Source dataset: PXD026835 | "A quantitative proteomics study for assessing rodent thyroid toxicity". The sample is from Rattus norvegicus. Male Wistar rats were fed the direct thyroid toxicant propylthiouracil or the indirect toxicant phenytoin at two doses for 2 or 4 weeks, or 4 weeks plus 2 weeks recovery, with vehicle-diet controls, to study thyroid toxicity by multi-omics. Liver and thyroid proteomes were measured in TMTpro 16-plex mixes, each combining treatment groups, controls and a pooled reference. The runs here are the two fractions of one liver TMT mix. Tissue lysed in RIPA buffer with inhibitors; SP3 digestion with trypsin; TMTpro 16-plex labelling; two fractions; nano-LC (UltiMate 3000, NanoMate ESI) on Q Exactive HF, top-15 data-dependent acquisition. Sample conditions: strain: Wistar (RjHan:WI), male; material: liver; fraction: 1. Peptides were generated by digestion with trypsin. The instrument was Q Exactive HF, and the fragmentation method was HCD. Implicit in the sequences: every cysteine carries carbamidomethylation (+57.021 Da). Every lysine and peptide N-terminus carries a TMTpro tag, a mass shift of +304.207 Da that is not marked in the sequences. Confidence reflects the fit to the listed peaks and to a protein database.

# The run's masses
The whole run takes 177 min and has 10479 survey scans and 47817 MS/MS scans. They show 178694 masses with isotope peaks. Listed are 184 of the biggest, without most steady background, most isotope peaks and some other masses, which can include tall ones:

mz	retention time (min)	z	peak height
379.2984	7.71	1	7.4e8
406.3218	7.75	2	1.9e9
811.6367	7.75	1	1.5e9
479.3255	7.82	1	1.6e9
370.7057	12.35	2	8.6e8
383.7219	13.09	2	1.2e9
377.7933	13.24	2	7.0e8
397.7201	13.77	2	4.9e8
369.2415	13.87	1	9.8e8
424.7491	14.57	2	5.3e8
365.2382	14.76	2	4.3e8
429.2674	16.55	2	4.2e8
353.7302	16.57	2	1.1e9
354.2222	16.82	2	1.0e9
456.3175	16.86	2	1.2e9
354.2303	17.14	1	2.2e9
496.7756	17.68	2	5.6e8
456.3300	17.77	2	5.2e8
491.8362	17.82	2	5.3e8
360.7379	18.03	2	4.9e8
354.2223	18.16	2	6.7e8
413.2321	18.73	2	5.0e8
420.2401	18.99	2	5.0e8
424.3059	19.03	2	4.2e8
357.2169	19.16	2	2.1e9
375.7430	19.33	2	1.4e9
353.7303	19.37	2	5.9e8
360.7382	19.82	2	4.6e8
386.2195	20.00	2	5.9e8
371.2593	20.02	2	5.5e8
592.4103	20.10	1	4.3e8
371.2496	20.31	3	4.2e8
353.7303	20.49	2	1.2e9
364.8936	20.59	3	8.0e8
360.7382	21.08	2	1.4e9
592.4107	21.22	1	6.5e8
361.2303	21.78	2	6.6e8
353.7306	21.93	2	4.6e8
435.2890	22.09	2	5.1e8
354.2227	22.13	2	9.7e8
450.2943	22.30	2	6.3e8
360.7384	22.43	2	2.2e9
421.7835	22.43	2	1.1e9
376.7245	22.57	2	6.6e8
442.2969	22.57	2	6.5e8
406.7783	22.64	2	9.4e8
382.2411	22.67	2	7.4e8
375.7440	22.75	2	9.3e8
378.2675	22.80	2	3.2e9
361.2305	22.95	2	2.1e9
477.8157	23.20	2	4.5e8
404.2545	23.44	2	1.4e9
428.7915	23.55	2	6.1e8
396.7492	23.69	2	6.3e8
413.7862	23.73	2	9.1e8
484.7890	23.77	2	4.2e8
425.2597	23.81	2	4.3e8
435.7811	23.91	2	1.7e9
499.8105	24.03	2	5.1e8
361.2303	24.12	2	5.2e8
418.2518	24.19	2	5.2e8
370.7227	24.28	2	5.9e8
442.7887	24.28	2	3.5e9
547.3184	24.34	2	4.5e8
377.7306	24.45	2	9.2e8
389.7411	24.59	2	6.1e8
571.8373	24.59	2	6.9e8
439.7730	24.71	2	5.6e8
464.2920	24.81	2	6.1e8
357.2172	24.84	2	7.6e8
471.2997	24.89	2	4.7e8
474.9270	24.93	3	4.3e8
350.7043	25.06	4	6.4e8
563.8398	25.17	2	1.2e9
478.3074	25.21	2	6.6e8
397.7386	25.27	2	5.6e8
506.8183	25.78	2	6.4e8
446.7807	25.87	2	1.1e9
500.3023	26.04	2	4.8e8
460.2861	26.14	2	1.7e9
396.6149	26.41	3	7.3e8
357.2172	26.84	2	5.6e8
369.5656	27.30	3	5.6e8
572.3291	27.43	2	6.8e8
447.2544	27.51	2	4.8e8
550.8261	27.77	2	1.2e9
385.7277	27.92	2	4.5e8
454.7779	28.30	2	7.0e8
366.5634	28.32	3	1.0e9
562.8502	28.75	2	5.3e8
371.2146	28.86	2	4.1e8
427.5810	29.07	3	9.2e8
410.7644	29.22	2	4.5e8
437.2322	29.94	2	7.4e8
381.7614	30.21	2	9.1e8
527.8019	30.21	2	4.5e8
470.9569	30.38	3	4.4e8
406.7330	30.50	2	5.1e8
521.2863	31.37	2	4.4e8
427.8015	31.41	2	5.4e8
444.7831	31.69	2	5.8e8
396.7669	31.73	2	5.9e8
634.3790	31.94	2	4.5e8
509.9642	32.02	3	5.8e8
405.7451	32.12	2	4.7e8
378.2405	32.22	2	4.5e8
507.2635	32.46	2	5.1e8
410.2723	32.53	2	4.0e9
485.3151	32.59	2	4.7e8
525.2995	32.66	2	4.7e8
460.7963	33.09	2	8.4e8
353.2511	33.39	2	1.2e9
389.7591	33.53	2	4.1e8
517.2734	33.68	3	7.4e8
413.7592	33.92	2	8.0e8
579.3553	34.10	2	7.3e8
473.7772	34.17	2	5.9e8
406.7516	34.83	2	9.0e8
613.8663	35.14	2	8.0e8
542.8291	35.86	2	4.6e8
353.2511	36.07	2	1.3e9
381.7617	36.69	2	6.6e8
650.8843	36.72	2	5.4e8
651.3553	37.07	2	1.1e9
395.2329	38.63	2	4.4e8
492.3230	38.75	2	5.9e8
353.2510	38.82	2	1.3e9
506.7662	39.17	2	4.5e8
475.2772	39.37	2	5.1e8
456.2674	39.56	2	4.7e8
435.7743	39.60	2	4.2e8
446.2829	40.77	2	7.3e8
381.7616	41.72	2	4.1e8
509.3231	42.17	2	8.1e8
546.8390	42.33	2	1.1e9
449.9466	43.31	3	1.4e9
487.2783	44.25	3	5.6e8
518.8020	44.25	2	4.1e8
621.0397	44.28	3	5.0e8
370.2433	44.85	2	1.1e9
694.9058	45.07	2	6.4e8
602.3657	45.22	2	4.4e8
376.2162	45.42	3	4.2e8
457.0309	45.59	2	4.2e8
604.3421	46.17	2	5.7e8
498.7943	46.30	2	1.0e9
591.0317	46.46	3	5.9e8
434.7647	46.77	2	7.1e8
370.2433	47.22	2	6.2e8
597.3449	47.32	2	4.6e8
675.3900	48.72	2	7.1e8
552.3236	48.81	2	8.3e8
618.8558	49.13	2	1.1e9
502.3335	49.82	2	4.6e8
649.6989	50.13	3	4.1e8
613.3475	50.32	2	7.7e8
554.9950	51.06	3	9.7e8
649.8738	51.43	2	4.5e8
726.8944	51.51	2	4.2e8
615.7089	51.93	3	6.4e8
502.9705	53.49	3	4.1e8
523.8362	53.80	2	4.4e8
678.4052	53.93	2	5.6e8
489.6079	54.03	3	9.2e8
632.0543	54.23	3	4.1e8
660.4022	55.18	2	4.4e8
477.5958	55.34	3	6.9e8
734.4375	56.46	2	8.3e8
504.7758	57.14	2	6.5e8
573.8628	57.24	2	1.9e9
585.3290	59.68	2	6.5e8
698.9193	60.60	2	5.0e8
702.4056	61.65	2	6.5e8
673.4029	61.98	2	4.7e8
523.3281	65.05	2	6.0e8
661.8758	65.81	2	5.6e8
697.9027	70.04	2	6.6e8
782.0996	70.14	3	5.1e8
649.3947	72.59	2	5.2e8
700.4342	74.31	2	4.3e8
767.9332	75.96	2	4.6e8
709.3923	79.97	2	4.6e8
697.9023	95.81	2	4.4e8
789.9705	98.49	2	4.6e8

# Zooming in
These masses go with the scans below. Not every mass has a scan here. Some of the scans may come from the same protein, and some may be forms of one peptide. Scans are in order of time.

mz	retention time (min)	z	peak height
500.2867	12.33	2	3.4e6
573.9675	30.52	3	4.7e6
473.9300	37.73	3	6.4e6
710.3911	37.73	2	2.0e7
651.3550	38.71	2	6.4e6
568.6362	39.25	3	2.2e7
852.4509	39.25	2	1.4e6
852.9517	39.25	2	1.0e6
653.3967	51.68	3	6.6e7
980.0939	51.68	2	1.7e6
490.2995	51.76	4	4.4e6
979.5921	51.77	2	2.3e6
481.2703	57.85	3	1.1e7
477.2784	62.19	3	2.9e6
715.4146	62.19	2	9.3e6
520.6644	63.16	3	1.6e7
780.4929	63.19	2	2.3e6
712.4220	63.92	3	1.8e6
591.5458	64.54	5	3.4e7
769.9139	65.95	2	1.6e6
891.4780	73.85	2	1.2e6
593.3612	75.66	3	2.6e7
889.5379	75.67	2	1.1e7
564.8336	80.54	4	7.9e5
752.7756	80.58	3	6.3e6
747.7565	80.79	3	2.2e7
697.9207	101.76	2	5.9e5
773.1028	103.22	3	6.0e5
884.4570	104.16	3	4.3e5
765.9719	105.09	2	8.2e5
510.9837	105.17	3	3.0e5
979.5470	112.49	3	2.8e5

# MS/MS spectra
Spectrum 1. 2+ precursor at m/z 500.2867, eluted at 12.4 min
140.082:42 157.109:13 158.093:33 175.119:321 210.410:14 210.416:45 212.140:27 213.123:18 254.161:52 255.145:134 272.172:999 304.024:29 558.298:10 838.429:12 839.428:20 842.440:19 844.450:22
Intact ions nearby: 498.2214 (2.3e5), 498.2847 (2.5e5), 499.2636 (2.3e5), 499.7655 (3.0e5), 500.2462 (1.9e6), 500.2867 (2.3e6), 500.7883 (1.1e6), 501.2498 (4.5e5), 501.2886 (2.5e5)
First choice: HTAGGPR [0.95]
Protein: Mannose-1-phosphate guanylyltransferase regulatory subunit alpha (Gmppa, Q5XIC1)
Assignments: y1-H2O+ = 157.109 | y1-NH3+ = 158.093 | y1+ = 175.119 | y2-H2O+ = 254.161 | y2-NH3+ = 255.145 | y2+ = 272.172 | y6+ = 558.298

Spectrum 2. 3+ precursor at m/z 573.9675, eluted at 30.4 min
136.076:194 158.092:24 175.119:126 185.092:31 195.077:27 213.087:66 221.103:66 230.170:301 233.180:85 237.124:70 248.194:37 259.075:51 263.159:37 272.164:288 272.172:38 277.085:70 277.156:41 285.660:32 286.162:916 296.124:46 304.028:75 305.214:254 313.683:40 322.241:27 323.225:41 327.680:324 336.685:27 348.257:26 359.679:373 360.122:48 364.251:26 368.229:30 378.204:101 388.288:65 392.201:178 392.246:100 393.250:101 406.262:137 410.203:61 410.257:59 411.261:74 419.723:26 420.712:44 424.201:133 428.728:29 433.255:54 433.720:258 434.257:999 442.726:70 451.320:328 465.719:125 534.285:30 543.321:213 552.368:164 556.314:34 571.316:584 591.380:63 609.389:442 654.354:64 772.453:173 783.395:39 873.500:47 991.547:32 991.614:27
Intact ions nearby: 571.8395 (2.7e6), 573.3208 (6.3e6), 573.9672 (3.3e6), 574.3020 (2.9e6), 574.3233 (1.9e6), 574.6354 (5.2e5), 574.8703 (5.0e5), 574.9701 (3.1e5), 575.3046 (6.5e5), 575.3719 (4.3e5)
First choice: EHM[Oxidation]ETYGTK [0.99]
Protein: Sterol carrier protein 2 (Scp2, P11915)
Assignments: imm. Y = 136.076 | M[Oxidation]E-H2O internal = 259.075 | M[Oxidation]E internal = 277.085 | b2-H2O++ = 277.156 | b2++ = 286.162 | cleaved tag = 305.214 | b3++ = 359.679 | a1+ = 406.262 | b4++ = 424.201 | b1+ = 434.257 | y1+ = 451.320 | b5-H2O++ = 465.719 | a2+ = 543.321 | y2+ = 552.368 | b2+ = 571.316 | y3-H2O+ = 591.380 | y3+ = 609.389 | b3-CH4SO+ = 654.354 | y4+ = 772.453 | b4-CH4SO+ = 783.395 | y5+ = 873.500

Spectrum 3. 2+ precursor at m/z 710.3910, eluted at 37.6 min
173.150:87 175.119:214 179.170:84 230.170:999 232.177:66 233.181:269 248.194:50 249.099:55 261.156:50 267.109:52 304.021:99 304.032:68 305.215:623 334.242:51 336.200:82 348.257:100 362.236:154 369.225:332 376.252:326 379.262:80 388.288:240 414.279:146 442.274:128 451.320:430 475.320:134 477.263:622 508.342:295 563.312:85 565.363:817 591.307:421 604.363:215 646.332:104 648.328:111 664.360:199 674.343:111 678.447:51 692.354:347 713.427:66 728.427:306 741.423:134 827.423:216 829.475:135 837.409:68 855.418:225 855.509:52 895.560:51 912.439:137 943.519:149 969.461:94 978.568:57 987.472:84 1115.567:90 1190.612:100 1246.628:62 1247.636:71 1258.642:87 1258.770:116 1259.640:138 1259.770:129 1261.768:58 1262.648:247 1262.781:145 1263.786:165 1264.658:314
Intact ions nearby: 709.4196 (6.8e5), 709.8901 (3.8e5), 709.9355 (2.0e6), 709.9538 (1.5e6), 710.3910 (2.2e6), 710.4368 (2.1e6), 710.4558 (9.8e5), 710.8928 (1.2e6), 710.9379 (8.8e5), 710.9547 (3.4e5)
First choice: GDNTYGGK [0.99]
Protein: Sterol carrier protein 2 (Scp2, P11915)
Assignments: cleaved tag = 305.215 | a1+ = 334.242 | b1+ = 362.236 | y1+ = 451.320 | b2+ = 477.263 | y2+ = 508.342 | a3+ = 563.312 | y3+ = 565.363 | b3+ = 591.307 | a4+ = 664.360 | b4-H2O+ = 674.343 | b4+ = 692.354 | y4+ = 728.427 | a5+ = 827.423 | y5+ = 829.475 | b5-H2O+ = 837.409 | b5+ = 855.418 | b6+ = 912.439 | y6+ = 943.519 | b7+ = 969.461

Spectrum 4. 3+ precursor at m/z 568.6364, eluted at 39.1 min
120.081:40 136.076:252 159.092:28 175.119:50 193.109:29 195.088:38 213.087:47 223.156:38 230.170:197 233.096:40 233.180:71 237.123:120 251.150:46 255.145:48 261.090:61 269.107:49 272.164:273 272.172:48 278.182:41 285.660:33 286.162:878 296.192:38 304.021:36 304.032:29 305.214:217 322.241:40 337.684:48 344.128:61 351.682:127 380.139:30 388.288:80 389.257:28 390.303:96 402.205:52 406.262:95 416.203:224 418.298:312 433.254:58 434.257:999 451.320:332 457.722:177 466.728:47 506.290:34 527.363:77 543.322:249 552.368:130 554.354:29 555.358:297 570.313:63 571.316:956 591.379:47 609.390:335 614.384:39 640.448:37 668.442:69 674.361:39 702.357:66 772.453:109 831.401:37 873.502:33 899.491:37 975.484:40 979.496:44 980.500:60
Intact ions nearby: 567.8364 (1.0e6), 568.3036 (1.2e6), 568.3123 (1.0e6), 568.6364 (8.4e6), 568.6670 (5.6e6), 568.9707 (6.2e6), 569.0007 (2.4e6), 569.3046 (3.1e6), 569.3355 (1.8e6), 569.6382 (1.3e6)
Relative to scan 2, the neutral mass is about 15.99 Da lighter. Recurring here: scan 2's b1+, b2+, b2++, y1+, y2+, y3+, y4+ and y5+. Shifted by that mass, divided by the ion's charge: that scan's b3++ to 351.682, b4++ to 416.203.
First choice: EHMETYGTK [0.99]
Protein: Sterol carrier protein 2 (Scp2, P11915)
Assignments: imm. Y = 136.076 | ME-CO internal = 233.096 | ME internal = 261.090 | HM internal = 269.107 | b2++ = 286.162 | y3-H2O++ = 296.192 | cleaved tag = 305.214 | b3++ = 351.682 | a1+ = 406.262 | b4++ = 416.203 | b1+ = 434.257 | y1+ = 451.320 | b5-H2O++ = 457.722 | b5++ = 466.728 | a2+ = 543.322 | y2+ = 552.368 | b2+ = 571.316 | y3-H2O+ = 591.379 | y3+ = 609.390 | a3+ = 674.361 | b3+ = 702.357 | y4+ = 772.453 | b4+ = 831.401 | y5+ = 873.502

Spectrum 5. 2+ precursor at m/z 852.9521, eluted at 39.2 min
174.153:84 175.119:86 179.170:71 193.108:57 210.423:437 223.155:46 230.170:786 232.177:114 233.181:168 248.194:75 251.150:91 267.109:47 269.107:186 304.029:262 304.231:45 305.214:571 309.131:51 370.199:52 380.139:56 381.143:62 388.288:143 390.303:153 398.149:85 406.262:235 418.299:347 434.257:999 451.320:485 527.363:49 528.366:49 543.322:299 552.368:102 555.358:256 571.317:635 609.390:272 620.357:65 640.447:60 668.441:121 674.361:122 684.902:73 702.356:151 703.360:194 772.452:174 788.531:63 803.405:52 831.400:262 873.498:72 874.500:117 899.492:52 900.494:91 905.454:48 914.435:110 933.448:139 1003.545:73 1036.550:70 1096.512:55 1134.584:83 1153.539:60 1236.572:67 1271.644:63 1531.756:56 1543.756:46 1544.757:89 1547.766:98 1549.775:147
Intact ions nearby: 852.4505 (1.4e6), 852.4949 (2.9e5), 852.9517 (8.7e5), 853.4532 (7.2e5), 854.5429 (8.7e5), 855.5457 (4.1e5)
First choice: EHMETYGTK isolated at M+1 [0.99]
Protein: Sterol carrier protein 2 (Scp2, P11915)
Assignments: cleaved tag = 305.214 | HME-H2O internal = 380.139 | HME internal = 398.149 | a1+ = 406.262 | b1+ = 434.257 | y1+ = 451.320 | a2+ = 543.322 | y2+ = 552.368 | b2+ = 571.317 | y3+ = 609.390 | a3+ = 674.361 | b3+ = 702.356 | b3+ isotope = 703.360 | y4+ = 772.452 | a4+ = 803.405 | b4+ = 831.400 | y5+ = 873.498 | y5+ isotope = 874.500 | b5-H2O+ = 914.435

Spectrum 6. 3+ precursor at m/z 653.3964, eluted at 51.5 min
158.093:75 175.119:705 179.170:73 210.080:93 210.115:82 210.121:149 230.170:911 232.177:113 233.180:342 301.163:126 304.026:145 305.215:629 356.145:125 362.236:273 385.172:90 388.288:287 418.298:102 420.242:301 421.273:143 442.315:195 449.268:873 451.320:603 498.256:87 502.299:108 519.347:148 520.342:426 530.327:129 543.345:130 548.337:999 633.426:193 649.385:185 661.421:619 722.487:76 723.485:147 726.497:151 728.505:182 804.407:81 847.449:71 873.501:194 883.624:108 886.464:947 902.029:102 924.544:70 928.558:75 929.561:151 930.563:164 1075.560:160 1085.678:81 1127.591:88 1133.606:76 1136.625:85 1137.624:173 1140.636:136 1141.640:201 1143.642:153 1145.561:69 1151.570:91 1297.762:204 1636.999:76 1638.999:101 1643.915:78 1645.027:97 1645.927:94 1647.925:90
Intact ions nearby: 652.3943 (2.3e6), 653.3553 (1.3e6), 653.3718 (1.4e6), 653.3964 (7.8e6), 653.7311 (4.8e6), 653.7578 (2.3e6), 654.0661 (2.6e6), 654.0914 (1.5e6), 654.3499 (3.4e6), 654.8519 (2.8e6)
First choice: GSVLPDSDKK [0.99]
Protein: Sterol carrier protein 2 (Scp2, P11915)
Assignments: cleaved tag = 305.215 | b1+ = 362.236 | a2+ = 421.273 | y2++ = 442.315 | b2+ = 449.268 | y1+ = 451.320 | a3+ = 520.342 | b3-H2O+ = 530.327 | y4++ = 543.345 | b3+ = 548.337 | a4+ = 633.426 | y6++ = 649.385 | b4+ = 661.421 | PDSDK internal = 847.449 | b6+ = 873.501 | y2+ = 883.624 | b8+ = 1075.560 | y4+ = 1085.678 | y6+ = 1297.762

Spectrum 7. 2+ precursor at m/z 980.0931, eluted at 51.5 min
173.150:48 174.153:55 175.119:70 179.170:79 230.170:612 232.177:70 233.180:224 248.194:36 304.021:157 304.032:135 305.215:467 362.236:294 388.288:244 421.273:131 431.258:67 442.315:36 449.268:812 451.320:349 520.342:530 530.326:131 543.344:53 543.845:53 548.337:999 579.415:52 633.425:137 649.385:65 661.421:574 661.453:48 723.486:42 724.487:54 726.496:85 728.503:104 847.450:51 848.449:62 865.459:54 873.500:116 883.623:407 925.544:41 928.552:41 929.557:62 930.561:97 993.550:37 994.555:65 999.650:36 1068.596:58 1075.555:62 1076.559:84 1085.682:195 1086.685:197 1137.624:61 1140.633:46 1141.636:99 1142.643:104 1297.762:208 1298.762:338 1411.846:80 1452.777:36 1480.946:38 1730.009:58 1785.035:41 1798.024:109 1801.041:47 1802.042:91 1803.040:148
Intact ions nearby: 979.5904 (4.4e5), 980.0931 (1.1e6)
First choice: GSVLPDSDKK isolated at M+1 [0.99]
Protein: Sterol carrier protein 2 (Scp2, P11915)
Assignments: cleaved tag = 305.215 | b1+ = 362.236 | a2+ = 421.273 | b2-H2O+ = 431.258 | b2+ = 449.268 | y1+ = 451.320 | a3+ = 520.342 | b3-H2O+ = 530.326 | b3+ = 548.337 | a4+ = 633.425 | y6++ = 649.385 | b4+ = 661.421 | PDSDK internal = 847.450 | PDSDK internal isotope = 848.449 | b6+ = 873.500 | y2+ = 883.623 | b8+ = 1075.555 | b8+ isotope = 1076.559 | y4+ = 1085.682 | y4+ isotope = 1086.685 | y6+ = 1297.762 | y6+ isotope = 1298.762

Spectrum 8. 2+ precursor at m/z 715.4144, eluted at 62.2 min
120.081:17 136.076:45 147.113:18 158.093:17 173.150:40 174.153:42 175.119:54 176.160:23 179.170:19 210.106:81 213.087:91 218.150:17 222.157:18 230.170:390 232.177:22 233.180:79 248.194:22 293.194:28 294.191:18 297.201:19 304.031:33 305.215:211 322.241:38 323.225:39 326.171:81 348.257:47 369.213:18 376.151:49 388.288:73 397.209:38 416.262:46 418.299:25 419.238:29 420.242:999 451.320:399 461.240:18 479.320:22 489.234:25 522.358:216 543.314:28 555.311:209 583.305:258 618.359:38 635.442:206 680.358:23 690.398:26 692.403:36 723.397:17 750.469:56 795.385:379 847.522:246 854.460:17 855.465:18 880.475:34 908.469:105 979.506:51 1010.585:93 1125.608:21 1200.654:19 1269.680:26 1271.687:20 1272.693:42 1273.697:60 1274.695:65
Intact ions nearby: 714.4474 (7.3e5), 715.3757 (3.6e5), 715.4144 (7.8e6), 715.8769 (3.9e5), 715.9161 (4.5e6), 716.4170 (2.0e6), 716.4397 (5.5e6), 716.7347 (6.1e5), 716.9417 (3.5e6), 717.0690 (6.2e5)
First choice: DYPDLAK [0.99]
Protein: Sterol carrier protein 2 (Scp2, P11915)
Assignments: imm. Y = 136.076 | PD internal = 213.087 | cleaved tag = 305.215 | PDL internal = 326.171 | YPD internal = 376.151 | PDLA internal = 397.209 | b1+ = 420.242 | y1+ = 451.320 | YPDL internal = 489.234 | y2+ = 522.358 | a2+ = 555.311 | b2+ = 583.305 | y3+ = 635.442 | b3+ = 680.358 | y4+ = 750.469 | b4+ = 795.385 | y5+ = 847.522 | a5+ = 880.475 | b5+ = 908.469 | b6+ = 979.506 | y6+ = 1010.585

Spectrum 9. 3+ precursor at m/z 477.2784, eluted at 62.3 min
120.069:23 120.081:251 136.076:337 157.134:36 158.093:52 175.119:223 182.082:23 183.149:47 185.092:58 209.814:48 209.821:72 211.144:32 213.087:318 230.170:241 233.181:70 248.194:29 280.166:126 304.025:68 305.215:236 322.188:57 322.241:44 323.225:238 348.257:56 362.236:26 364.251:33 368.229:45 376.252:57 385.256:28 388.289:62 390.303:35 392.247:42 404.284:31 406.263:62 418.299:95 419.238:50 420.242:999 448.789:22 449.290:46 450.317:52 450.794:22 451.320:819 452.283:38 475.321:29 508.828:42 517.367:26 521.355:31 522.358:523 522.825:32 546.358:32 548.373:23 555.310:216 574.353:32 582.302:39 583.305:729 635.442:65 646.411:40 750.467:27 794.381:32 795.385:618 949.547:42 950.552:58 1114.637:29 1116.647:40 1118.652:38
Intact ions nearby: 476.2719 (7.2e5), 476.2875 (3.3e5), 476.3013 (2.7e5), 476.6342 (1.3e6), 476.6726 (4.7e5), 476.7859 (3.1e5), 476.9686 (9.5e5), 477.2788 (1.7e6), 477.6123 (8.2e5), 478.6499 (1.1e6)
The same neutral mass as scan 8, in a different charge state and at about the same time. Shared peaks include scan 8's b1+, b2+, b4+, y1+, y2+, y3+ and y4+.
First choice: DYPDLAK [0.99]
Protein: Sterol carrier protein 2 (Scp2, P11915)
Assignments: imm. Y = 136.076 | PD-CO internal = 185.092 | PD internal = 213.087 | cleaved tag = 305.215 | a1+ = 392.247 | b1+ = 420.242 | y1+ = 451.320 | y2+ = 522.358 | a2+ = 555.310 | b2+ = 583.305 | y3+ = 635.442 | y4+ = 750.467 | b4+ = 795.385

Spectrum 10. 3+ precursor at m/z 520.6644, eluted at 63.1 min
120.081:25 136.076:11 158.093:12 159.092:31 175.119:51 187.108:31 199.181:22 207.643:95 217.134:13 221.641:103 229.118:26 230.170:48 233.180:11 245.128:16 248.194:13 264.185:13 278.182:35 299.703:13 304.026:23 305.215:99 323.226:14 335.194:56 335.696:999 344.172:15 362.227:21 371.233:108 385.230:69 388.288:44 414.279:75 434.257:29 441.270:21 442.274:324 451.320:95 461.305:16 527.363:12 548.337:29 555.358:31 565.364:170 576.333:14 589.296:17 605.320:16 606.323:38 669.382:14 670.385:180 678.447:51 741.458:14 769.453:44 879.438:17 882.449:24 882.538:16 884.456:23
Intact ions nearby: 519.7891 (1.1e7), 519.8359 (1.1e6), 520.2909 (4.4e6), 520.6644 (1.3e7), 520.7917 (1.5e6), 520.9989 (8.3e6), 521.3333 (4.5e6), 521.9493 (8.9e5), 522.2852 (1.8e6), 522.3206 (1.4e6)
First choice: HIDVLINK [0.99]
Protein: Sterol carrier protein 2 (Scp2, P11915)
Assignments: b1++ = 221.641 | ID internal = 229.118 | b2++ = 278.182 | cleaved tag = 305.215 | b3++ = 335.696 | b4++ = 385.230 | a1+ = 414.279 | IDVL internal = 441.270 | b1+ = 442.274 | y1+ = 451.320 | a2+ = 527.363 | y2-NH3+ = 548.337 | b2+ = 555.358 | y2+ = 565.364 | b3+ = 670.385 | y3+ = 678.447 | a4+ = 741.458 | b4+ = 769.453 | b5+ = 882.538

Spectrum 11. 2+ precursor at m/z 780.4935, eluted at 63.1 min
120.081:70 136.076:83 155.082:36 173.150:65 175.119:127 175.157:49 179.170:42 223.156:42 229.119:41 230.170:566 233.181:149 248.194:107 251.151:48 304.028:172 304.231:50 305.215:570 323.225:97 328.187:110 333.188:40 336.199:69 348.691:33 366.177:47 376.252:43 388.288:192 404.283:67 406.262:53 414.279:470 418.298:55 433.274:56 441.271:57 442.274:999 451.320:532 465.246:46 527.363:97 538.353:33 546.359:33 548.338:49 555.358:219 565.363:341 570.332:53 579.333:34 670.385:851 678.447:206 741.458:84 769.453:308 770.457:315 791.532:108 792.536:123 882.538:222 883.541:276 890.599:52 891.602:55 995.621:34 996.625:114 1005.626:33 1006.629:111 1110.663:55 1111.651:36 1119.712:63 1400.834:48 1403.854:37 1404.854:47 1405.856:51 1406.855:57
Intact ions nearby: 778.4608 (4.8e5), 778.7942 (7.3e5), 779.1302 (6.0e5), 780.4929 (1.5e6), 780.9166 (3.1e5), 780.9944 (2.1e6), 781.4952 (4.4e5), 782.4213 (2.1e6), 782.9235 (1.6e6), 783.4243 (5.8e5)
The same neutral mass as scan 10, in a different charge state and at about the same time. The peaks in common include scan 10's b1+, b2+, b3+, b4+, b5+, y1+, y2+ and y3+.
First choice: HIDVLINK [0.99]
Protein: Sterol carrier protein 2 (Scp2, P11915)
Assignments: ID internal = 229.119 | cleaved tag = 305.215 | IDV internal = 328.187 | a1+ = 414.279 | IDVL internal = 441.271 | b1+ = 442.274 | y1+ = 451.320 | a2+ = 527.363 | y2-NH3+ = 548.338 | b2+ = 555.358 | y2+ = 565.363 | b3+ = 670.385 | y3+ = 678.447 | a4+ = 741.458 | b4+ = 769.453 | y4+ = 791.532 | b5+ = 882.538 | y5+ = 890.599 | y5+ isotope = 891.602 | b6+ = 995.621 | y6+ = 1005.626

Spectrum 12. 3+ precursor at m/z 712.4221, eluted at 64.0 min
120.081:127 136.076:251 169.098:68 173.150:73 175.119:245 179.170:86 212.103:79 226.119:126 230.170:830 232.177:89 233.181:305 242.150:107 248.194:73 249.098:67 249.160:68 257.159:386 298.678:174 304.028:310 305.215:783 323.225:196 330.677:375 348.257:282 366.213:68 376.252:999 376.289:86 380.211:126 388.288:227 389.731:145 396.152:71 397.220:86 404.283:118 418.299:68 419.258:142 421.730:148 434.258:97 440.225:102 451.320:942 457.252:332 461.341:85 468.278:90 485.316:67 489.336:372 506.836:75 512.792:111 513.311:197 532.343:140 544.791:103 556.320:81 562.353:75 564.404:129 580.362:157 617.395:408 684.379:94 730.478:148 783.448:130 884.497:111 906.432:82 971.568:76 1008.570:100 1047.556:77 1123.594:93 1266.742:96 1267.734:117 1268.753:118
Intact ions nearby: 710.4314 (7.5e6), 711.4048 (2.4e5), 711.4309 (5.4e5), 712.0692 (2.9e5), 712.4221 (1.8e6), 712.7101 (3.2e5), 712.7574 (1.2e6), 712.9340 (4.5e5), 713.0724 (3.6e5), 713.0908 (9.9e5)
First choice: AIQLYDDKEK [0.99]
Protein: ubiquitinyl hydrolase 1 (Otulin, B0BMY6)
Assignments: imm. Y = 136.076 | cleaved tag = 305.215 | a1+ = 348.257 | b1+ = 376.252 | y1+ = 451.320 | a2+ = 461.341 | b2+ = 489.336 | y3++ = 506.836 | y2-H2O+ = 562.353 | y2+ = 580.362 | b3+ = 617.395 | b4+ = 730.478 | b6+ = 1008.570 | b7+ = 1123.594
Probably mixed in: AHM[Oxidation]VTLDYTVQVPGAGR, charge 3, m/z 712.38; its peaks: y1+ = 175.119 | y5+ = 457.252 | b2+ = 513.311 | y6+ = 556.320 | y7+ = 684.379 | y8+ = 783.448 | y9+ = 884.497 | y10+ = 1047.556

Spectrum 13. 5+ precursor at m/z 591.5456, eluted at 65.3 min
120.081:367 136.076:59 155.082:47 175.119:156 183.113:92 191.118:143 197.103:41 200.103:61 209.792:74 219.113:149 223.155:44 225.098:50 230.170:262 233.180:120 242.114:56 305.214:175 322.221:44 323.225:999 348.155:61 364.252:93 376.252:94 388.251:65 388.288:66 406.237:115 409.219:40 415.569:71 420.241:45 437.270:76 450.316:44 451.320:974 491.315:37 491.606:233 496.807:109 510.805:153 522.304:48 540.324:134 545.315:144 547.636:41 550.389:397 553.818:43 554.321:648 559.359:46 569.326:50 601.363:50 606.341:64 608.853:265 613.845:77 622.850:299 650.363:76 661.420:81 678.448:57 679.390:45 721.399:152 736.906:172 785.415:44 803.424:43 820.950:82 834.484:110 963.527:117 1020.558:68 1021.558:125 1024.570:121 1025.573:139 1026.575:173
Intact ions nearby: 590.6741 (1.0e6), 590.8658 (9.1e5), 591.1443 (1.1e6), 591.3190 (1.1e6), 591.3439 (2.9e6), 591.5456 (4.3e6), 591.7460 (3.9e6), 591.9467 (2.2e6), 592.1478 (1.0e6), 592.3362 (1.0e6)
First choice: no peptide assigned

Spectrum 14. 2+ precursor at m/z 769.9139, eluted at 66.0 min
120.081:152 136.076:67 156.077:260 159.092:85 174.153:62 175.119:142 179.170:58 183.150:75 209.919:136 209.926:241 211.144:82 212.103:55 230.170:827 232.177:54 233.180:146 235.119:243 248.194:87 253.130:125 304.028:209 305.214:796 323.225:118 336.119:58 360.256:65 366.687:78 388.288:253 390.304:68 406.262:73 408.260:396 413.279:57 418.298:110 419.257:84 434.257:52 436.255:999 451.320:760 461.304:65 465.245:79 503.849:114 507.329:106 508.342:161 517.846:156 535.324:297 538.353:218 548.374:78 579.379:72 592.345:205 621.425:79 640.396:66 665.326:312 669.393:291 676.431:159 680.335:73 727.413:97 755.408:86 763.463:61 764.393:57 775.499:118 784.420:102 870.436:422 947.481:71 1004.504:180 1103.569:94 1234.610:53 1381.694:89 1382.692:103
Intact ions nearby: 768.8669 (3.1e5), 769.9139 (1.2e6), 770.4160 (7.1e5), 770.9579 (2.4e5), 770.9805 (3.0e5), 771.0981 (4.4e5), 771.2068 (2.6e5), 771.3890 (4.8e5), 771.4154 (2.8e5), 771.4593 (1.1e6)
First choice: MVGYDMSK [0.99]
Protein: Sterol carrier protein 2 (Scp2, P11915)
Assignments: imm. Y = 136.076 | cleaved tag = 305.214 | GYD internal = 336.119 | a1+ = 408.260 | b1+ = 436.255 | y1+ = 451.320 | y5-H2O++ = 465.245 | a2+ = 507.329 | b2+ = 535.324 | y2+ = 538.353 | b3+ = 592.345 | y3+ = 669.393 | a4+ = 727.413 | b4+ = 755.408 | y4+ = 784.420 | b5+ = 870.436 | y5+ = 947.481 | y6+ = 1004.504 | y7+ = 1103.569

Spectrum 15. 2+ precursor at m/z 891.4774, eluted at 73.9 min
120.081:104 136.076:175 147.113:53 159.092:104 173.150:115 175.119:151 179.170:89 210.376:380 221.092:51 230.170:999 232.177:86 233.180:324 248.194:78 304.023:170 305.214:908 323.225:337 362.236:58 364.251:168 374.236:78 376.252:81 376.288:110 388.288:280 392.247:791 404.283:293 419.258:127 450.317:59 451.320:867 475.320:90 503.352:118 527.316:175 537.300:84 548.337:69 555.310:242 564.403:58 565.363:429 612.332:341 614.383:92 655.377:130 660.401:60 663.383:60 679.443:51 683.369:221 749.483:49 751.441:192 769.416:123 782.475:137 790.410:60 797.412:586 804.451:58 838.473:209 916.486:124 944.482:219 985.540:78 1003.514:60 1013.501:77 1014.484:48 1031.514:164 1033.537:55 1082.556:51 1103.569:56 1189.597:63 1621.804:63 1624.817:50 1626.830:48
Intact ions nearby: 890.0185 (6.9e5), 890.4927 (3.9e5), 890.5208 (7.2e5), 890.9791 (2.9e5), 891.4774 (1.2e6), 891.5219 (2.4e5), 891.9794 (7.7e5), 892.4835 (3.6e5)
First choice: SYGANFSWNK [0.99]
Protein: NADH dehydrogenase [ubiquinone] iron-sulfur protein 4, mitochondrial (Ndufs4, Q5XIF3)
Assignments: imm. F = 120.081 | imm. Y = 136.076 | imm. W = 159.092 | YG internal = 221.092 | cleaved tag = 305.214 | a1+ = 364.251 | b1+ = 392.247 | y1+ = 451.320 | a2+ = 527.316 | b2-H2O+ = 537.300 | y2-NH3+ = 548.337 | b2+ = 555.310 | y2+ = 565.363 | b3+ = 612.332 | a4+ = 655.377 | b4+ = 683.369 | y3+ = 751.441 | a5+ = 769.416 | b5+ = 797.412 | y4+ = 838.473 | a6+ = 916.486 | b6+ = 944.482 | y5+ = 985.540 | a7+ = 1003.514 | b7-H2O+ = 1013.501 | b7-NH3+ = 1014.484 | b7+ = 1031.514 | y6-NH3+ = 1082.556

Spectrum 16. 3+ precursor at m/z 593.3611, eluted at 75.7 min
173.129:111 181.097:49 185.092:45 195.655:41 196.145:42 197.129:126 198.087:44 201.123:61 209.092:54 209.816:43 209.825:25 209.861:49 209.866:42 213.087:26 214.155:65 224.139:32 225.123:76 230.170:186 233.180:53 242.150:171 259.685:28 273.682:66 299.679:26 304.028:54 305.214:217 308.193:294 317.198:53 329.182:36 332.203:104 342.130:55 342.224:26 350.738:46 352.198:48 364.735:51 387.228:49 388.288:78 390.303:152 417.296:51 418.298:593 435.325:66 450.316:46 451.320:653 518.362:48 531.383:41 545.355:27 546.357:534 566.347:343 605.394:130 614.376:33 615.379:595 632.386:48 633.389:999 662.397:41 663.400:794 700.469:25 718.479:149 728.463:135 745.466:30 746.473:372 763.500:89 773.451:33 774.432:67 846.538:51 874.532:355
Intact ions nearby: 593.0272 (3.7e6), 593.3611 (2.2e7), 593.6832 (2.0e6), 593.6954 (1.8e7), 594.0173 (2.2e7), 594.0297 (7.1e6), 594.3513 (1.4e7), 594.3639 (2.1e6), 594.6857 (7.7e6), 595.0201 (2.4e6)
First choice: LQSLQLQPDK [0.99]
Protein: Sterol carrier protein 2 (Scp2, P11915)
Assignments: SL-CO internal = 173.129 | PD-CO internal = 185.092 | SL internal = 201.123 | PD internal = 213.087 | LQ-CO internal = 214.155 | LQ internal = 242.150 | cleaved tag = 305.214 | QSL internal = 329.182 | y3++ = 332.203 | y4-H2O++ = 387.228 | a1+ = 390.303 | b1+ = 418.298 | y1+ = 451.320 | a2+ = 518.362 | b2+ = 546.357 | y2+ = 566.347 | a3+ = 605.394 | b3-H2O+ = 615.379 | b3+ = 633.389 | y3+ = 663.400 | a4+ = 718.479 | b4-H2O+ = 728.463 | b4+ = 746.473 | y4-H2O+ = 773.451 | y4-NH3+ = 774.432 | a5+ = 846.538 | b5+ = 874.532

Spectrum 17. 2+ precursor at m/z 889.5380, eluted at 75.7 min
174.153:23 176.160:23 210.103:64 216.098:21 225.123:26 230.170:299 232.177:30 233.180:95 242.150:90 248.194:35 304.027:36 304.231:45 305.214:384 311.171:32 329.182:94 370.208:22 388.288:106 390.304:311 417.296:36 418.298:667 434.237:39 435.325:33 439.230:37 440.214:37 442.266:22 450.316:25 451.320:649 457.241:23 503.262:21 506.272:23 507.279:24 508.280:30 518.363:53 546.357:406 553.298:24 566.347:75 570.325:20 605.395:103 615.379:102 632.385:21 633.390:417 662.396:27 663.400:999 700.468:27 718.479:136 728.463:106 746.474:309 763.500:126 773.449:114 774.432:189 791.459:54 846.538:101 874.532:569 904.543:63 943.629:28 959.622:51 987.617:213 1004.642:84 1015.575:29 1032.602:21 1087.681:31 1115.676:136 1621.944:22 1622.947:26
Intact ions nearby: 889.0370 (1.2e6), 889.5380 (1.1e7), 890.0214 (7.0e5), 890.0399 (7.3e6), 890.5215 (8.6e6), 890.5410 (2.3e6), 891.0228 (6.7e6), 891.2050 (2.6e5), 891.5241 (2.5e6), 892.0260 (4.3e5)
Same neutral mass as scan 16, at another charge and at about the same time. The peaks in common include that scan's b1+, b2+, b3+, b4+, b5+, y1+, y2+ and y3+.
First choice: LQSLQLQPDK [0.99]
Protein: Sterol carrier protein 2 (Scp2, P11915)
Assignments: QS internal = 216.098 | LQ internal = 242.150 | cleaved tag = 305.214 | QSL-H2O internal = 311.171 | QSL internal = 329.182 | QLQ internal = 370.208 | a1+ = 390.304 | b1+ = 418.298 | SLQL internal = 442.266 | y1+ = 451.320 | QSLQ internal = 457.241 | a2+ = 518.363 | b2+ = 546.357 | y2+ = 566.347 | a3+ = 605.395 | b3-H2O+ = 615.379 | b3+ = 633.390 | y3+ = 663.400 | a4+ = 718.479 | b4-H2O+ = 728.463 | b4+ = 746.474 | y4-H2O+ = 773.449 | y4-NH3+ = 774.432 | y4+ = 791.459 | a5+ = 846.538 | b5+ = 874.532 | y5+ = 904.543 | a6+ = 959.622 | b6+ = 987.617 | y6-NH3+ = 1015.575 | y6+ = 1032.602 | a7+ = 1087.681 | b7+ = 1115.676

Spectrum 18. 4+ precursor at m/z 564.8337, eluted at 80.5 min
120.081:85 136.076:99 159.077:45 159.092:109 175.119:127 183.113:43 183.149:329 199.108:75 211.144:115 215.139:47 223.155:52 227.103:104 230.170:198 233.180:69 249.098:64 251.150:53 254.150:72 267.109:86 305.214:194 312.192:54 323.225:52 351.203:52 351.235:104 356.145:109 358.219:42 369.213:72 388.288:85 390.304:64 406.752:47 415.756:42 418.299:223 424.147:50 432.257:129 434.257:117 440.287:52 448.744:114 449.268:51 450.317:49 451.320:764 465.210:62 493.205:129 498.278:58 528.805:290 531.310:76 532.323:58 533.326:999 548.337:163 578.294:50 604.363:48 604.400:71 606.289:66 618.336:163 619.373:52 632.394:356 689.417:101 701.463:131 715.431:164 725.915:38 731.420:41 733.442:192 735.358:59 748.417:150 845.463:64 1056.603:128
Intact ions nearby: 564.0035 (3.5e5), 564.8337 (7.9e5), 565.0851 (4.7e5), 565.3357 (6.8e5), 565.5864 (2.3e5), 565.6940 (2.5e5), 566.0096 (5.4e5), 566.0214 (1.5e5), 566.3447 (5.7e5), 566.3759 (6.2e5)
First choice: LDVTPLTGVPEEHIK [0.99]
Protein: NADH dehydrogenase [ubiquinone] iron-sulfur protein 4, mitochondrial (Ndufs4, Q5XIF3)
Assignments: TG internal = 159.077 | PL-CO internal = 183.149 | TP internal = 199.108 | PL internal = 211.144 | LT internal = 215.139 | HI-CO internal = 223.155 | PE internal = 227.103 | EH-H2O internal = 249.098 | HI internal = 251.150 | GVP internal = 254.150 | EH internal = 267.109 | cleaved tag = 305.214 | TPL internal = 312.192 | y3++ = 351.235 | PEE internal = 356.145 | PLTG internal = 369.213 | a1+ = 390.304 | y4-H2O++ = 406.752 | y4++ = 415.756 | b1+ = 418.299 | y1+ = 451.320 | PEEH internal = 493.205 | y6++ = 528.805 | b2+ = 533.326 | a3+ = 604.400 | PEEHI internal = 606.289 | b3+ = 632.394 | y3+ = 701.463 | b4-H2O+ = 715.431 | b4+ = 733.442 | y6+ = 1056.603

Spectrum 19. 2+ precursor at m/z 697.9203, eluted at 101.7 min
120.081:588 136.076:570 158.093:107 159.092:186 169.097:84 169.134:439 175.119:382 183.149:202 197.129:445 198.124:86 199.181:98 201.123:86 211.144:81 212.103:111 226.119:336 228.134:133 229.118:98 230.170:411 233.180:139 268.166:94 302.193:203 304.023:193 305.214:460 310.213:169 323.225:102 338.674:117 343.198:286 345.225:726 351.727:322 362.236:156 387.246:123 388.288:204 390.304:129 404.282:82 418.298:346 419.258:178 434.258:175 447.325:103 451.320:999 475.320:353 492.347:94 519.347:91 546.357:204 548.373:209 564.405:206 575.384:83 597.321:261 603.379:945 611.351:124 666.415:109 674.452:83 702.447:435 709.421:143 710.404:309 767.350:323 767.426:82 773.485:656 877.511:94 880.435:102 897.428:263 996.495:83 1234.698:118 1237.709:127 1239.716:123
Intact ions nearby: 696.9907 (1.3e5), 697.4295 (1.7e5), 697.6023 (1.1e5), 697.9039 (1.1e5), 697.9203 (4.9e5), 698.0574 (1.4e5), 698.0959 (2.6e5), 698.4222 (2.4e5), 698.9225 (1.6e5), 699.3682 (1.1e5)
First choice: LQYLIDLGR [0.90]
Protein: Large ribosomal subunit protein uL15m (Mrpl15, A6JFJ5)
Assignments: imm. Y = 136.076 | y1-NH3+ = 158.093 | y1+ = 175.119 | cleaved tag = 305.214 | y3+ = 345.225 | a1+ = 390.304 | b1+ = 418.298 | b2+ = 546.357 | b3+ = 709.421

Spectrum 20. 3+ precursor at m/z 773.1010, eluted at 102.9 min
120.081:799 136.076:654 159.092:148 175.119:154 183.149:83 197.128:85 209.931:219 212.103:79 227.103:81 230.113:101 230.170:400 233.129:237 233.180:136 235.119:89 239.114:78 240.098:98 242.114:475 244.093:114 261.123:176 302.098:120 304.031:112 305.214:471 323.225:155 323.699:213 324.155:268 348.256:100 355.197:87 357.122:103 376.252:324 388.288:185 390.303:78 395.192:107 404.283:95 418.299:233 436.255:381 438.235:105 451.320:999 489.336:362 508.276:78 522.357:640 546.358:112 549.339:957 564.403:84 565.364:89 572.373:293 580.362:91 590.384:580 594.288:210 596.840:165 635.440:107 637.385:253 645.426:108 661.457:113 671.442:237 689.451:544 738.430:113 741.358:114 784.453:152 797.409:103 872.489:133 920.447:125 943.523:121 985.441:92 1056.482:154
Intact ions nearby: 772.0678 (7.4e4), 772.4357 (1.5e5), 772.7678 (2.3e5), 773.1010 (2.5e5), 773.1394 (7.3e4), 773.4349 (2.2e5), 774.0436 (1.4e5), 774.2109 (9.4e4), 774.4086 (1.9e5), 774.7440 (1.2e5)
First choice: MLPPEALVPYYTDAK isolated at M+1 [0.98]
Protein: Large ribosomal subunit protein uL15m (Mrpl15, A6JFJ5)
Assignments: imm. Y = 136.076 | cleaved tag = 305.214 | PPE internal = 324.155 | PPEA internal = 395.192 | b1+ = 436.255 | y1+ = 451.320 | PPEAL internal = 508.276 | y2+ = 522.357 | b2+ = 549.339 | y3+ = 637.385 | y4+ = 738.430 | b5+ = 872.489 | b6+ = 943.523

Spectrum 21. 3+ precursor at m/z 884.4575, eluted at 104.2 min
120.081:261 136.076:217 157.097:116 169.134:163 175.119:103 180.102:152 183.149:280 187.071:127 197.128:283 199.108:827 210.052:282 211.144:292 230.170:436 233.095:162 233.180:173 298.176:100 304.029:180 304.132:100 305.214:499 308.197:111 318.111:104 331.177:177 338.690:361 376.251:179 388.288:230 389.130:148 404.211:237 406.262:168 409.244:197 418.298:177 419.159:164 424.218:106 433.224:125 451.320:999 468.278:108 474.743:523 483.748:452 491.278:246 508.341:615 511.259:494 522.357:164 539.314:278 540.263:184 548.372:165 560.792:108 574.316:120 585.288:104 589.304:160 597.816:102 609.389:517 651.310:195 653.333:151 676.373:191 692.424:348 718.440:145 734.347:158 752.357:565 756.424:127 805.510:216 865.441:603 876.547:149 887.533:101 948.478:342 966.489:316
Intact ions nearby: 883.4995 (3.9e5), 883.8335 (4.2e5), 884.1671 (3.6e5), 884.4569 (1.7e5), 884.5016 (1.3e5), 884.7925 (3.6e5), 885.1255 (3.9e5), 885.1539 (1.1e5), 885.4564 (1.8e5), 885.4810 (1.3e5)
First choice: ADCTITMADSDLLALM[Oxidation]TGK [0.85]; ADCTITM[Oxidation]ADSDLLALMTGK [0.15]
The site of the modification is ambiguous.
Protein: Sterol carrier protein 2 (Scp2, P11915)
Assignments for the first candidate: TMA internal = 304.132 | cleaved tag = 305.214 | MAD internal = 318.111 | b1+ = 376.251 | ADSD internal = 389.130 | TMAD internal = 419.159 | y1+ = 451.320 | b2+ = 491.278 | y2+ = 508.341 | y3+ = 609.389 | b3+ = 651.310 | y10-NH3++ = 676.373 | y4-CH4SO+ = 692.424 | b4-H2O+ = 734.347 | b4+ = 752.357 | y4+ = 756.424 | y5-CH4SO+ = 805.510 | b5+ = 865.441 | y6-CH4SO+ = 876.547 | b6-H2O+ = 948.478 | b6+ = 966.489

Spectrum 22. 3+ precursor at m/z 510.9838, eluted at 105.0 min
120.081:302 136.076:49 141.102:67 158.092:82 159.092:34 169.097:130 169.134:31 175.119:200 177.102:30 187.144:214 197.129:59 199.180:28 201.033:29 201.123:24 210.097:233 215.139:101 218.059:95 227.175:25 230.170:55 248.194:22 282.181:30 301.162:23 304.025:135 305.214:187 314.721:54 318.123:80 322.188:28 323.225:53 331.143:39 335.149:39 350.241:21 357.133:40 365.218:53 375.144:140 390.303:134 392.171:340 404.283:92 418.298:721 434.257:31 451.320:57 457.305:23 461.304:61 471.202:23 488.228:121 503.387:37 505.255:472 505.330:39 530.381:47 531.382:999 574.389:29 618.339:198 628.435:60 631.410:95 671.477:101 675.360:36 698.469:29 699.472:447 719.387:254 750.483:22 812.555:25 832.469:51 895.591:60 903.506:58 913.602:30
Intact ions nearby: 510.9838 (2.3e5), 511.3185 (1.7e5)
First choice: LLPAITILGCR [0.99]
Protein: Mannose-1-phosphate guanylyltransferase regulatory subunit alpha (Gmppa, Q5XIC1)
Assignments: PA-CO internal = 141.102 | y1-NH3+ = 158.092 | PA internal = 169.097 | y1+ = 175.119 | IT-CO internal = 187.144 | IT-H2O internal = 197.129 | IL-CO internal = 199.180 | IT internal = 215.139 | GC internal = 218.059 | IL internal = 227.175 | LPA internal = 282.181 | y5-NH3++ = 301.162 | cleaved tag = 305.214 | y2-NH3+ = 318.123 | LGC internal = 331.143 | y2+ = 335.149 | y3-NH3+ = 375.144 | a1+ = 390.303 | y3+ = 392.171 | b1+ = 418.298 | y4-NH3+ = 488.228 | a2+ = 503.387 | y4+ = 505.255 | b2+ = 531.382 | y5+ = 618.339 | b3+ = 628.435 | a4+ = 671.477 | b4+ = 699.472 | y6+ = 719.387 | b5+ = 812.555 | y7+ = 832.469 | b6-H2O+ = 895.591 | y8+ = 903.506 | b6+ = 913.602

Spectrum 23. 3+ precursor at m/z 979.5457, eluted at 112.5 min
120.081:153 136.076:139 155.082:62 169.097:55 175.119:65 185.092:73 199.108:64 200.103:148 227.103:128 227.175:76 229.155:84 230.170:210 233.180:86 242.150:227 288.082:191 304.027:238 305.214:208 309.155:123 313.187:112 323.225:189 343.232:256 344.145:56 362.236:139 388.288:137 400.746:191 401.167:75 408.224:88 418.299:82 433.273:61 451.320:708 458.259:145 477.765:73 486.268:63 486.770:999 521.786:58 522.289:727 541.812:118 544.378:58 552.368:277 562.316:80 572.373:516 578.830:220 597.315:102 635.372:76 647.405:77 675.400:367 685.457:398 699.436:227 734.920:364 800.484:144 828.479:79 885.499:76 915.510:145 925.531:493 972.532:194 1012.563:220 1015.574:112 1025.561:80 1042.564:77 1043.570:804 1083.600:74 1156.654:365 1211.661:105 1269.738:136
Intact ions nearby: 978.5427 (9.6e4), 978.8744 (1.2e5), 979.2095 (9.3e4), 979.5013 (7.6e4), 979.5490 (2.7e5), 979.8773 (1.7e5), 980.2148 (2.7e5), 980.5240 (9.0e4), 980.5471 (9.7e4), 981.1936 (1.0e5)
First choice: GPLLDDGALLQAVSAGAASPEFTK [0.99]
Protein: Protein FAM98A (Fam98a, Q5FWT1)
Assignments: imm. F = 120.081 | SP internal = 185.092 | PE-CO internal = 199.108 | QA internal = 200.103 | PE internal = 227.103 | LL internal = 227.175 | LQ internal = 242.150 | DDG internal = 288.082 | cleaved tag = 305.214 | LQA internal = 313.187 | LDD internal = 344.145 | b1+ = 362.236 | LDDG internal = 401.167 | y1+ = 451.320 | a3+ = 544.378 | y2+ = 552.368 | b3+ = 572.373 | b4+ = 685.457 | y3+ = 699.436 | b5+ = 800.484 | y4+ = 828.479 | b6+ = 915.510 | y5+ = 925.531 | b7+ = 972.532 | y6+ = 1012.563 | a8+ = 1015.574 | b8-H2O+ = 1025.561 | b8+ = 1043.570 | y7+ = 1083.600 | b9+ = 1156.654 | y9+ = 1211.661 | b10+ = 1269.738

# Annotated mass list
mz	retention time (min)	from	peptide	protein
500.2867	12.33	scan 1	HTAGGPR	Gmppa
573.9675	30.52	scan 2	EHM[Oxidation]ETYGTK	Scp2
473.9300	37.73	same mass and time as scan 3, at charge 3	GDNTYGGK	Scp2
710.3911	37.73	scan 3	GDNTYGGK	Scp2
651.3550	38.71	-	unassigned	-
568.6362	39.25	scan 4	EHMETYGTK	Scp2
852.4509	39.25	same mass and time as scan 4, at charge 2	EHMETYGTK	Scp2
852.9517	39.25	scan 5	EHMETYGTK isolated at M+1	Scp2
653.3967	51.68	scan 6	GSVLPDSDKK	Scp2
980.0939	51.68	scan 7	GSVLPDSDKK isolated at M+1	Scp2
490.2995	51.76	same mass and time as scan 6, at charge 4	GSVLPDSDKK	Scp2
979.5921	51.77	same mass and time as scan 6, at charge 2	GSVLPDSDKK	Scp2
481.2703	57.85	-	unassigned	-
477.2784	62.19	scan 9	DYPDLAK	Scp2
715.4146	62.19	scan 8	DYPDLAK	Scp2
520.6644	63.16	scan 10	HIDVLINK	Scp2
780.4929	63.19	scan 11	HIDVLINK	Scp2
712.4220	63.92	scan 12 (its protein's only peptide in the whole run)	AIQLYDDKEK	Otulin (rests on one peptide)
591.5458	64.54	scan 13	unassigned	-
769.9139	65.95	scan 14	MVGYDMSK	Scp2
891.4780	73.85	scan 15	SYGANFSWNK	Ndufs4
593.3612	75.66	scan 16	LQSLQLQPDK	Scp2
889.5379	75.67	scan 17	LQSLQLQPDK	Scp2
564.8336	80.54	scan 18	LDVTPLTGVPEEHIK	Ndufs4
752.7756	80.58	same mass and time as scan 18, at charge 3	LDVTPLTGVPEEHIK	Ndufs4
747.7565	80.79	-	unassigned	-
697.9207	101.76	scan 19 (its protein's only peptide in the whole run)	LQYLIDLGR	Mrpl15 (rests on one peptide)
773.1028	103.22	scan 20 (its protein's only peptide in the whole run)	MLPPEALVPYYTDAK isolated at M+1	Mrpl15 (rests on one peptide)
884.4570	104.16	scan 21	ADCTITMADSDLLALM[Oxidation]TGK (site uncertain)	Scp2
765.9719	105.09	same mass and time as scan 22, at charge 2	LLPAITILGCR	Gmppa
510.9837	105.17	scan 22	LLPAITILGCR	Gmppa
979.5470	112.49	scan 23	GPLLDDGALLQAVSAGAASPEFTK	Fam98a

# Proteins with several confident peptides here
- Scans 1 and 22: 2 peptides of Mannose-1-phosphate guanylyltransferase regulatory subunit alpha (Gmppa, Q5XIC1). These scans cover residues 276-282 and 380-390 of its 420 residues.
- Scans 2, 3, 4, 5, 6, 7, 8, 9, 10, 11, 14, 16, 17 and 21: 8 peptides of Sterol carrier protein 2 (Scp2, P11915). These scans cover residues 34-40, 143-150, 169-177, 275-282, 334-341, 483-511 and 535-544 of its 547 residues.
- Scans 15 and 18: 2 peptides of NADH dehydrogenase [ubiquinone] iron-sulfur protein 4, mitochondrial (Ndufs4, Q5XIF3). These scans cover residues 59-73 and 159-168 of its 175 residues.
- Scans 19 and 20: 2 peptides of Large ribosomal subunit protein uL15m (Mrpl15, A6JFJ5). These scans cover residues 100-108 and 203-217 of its 295 residues.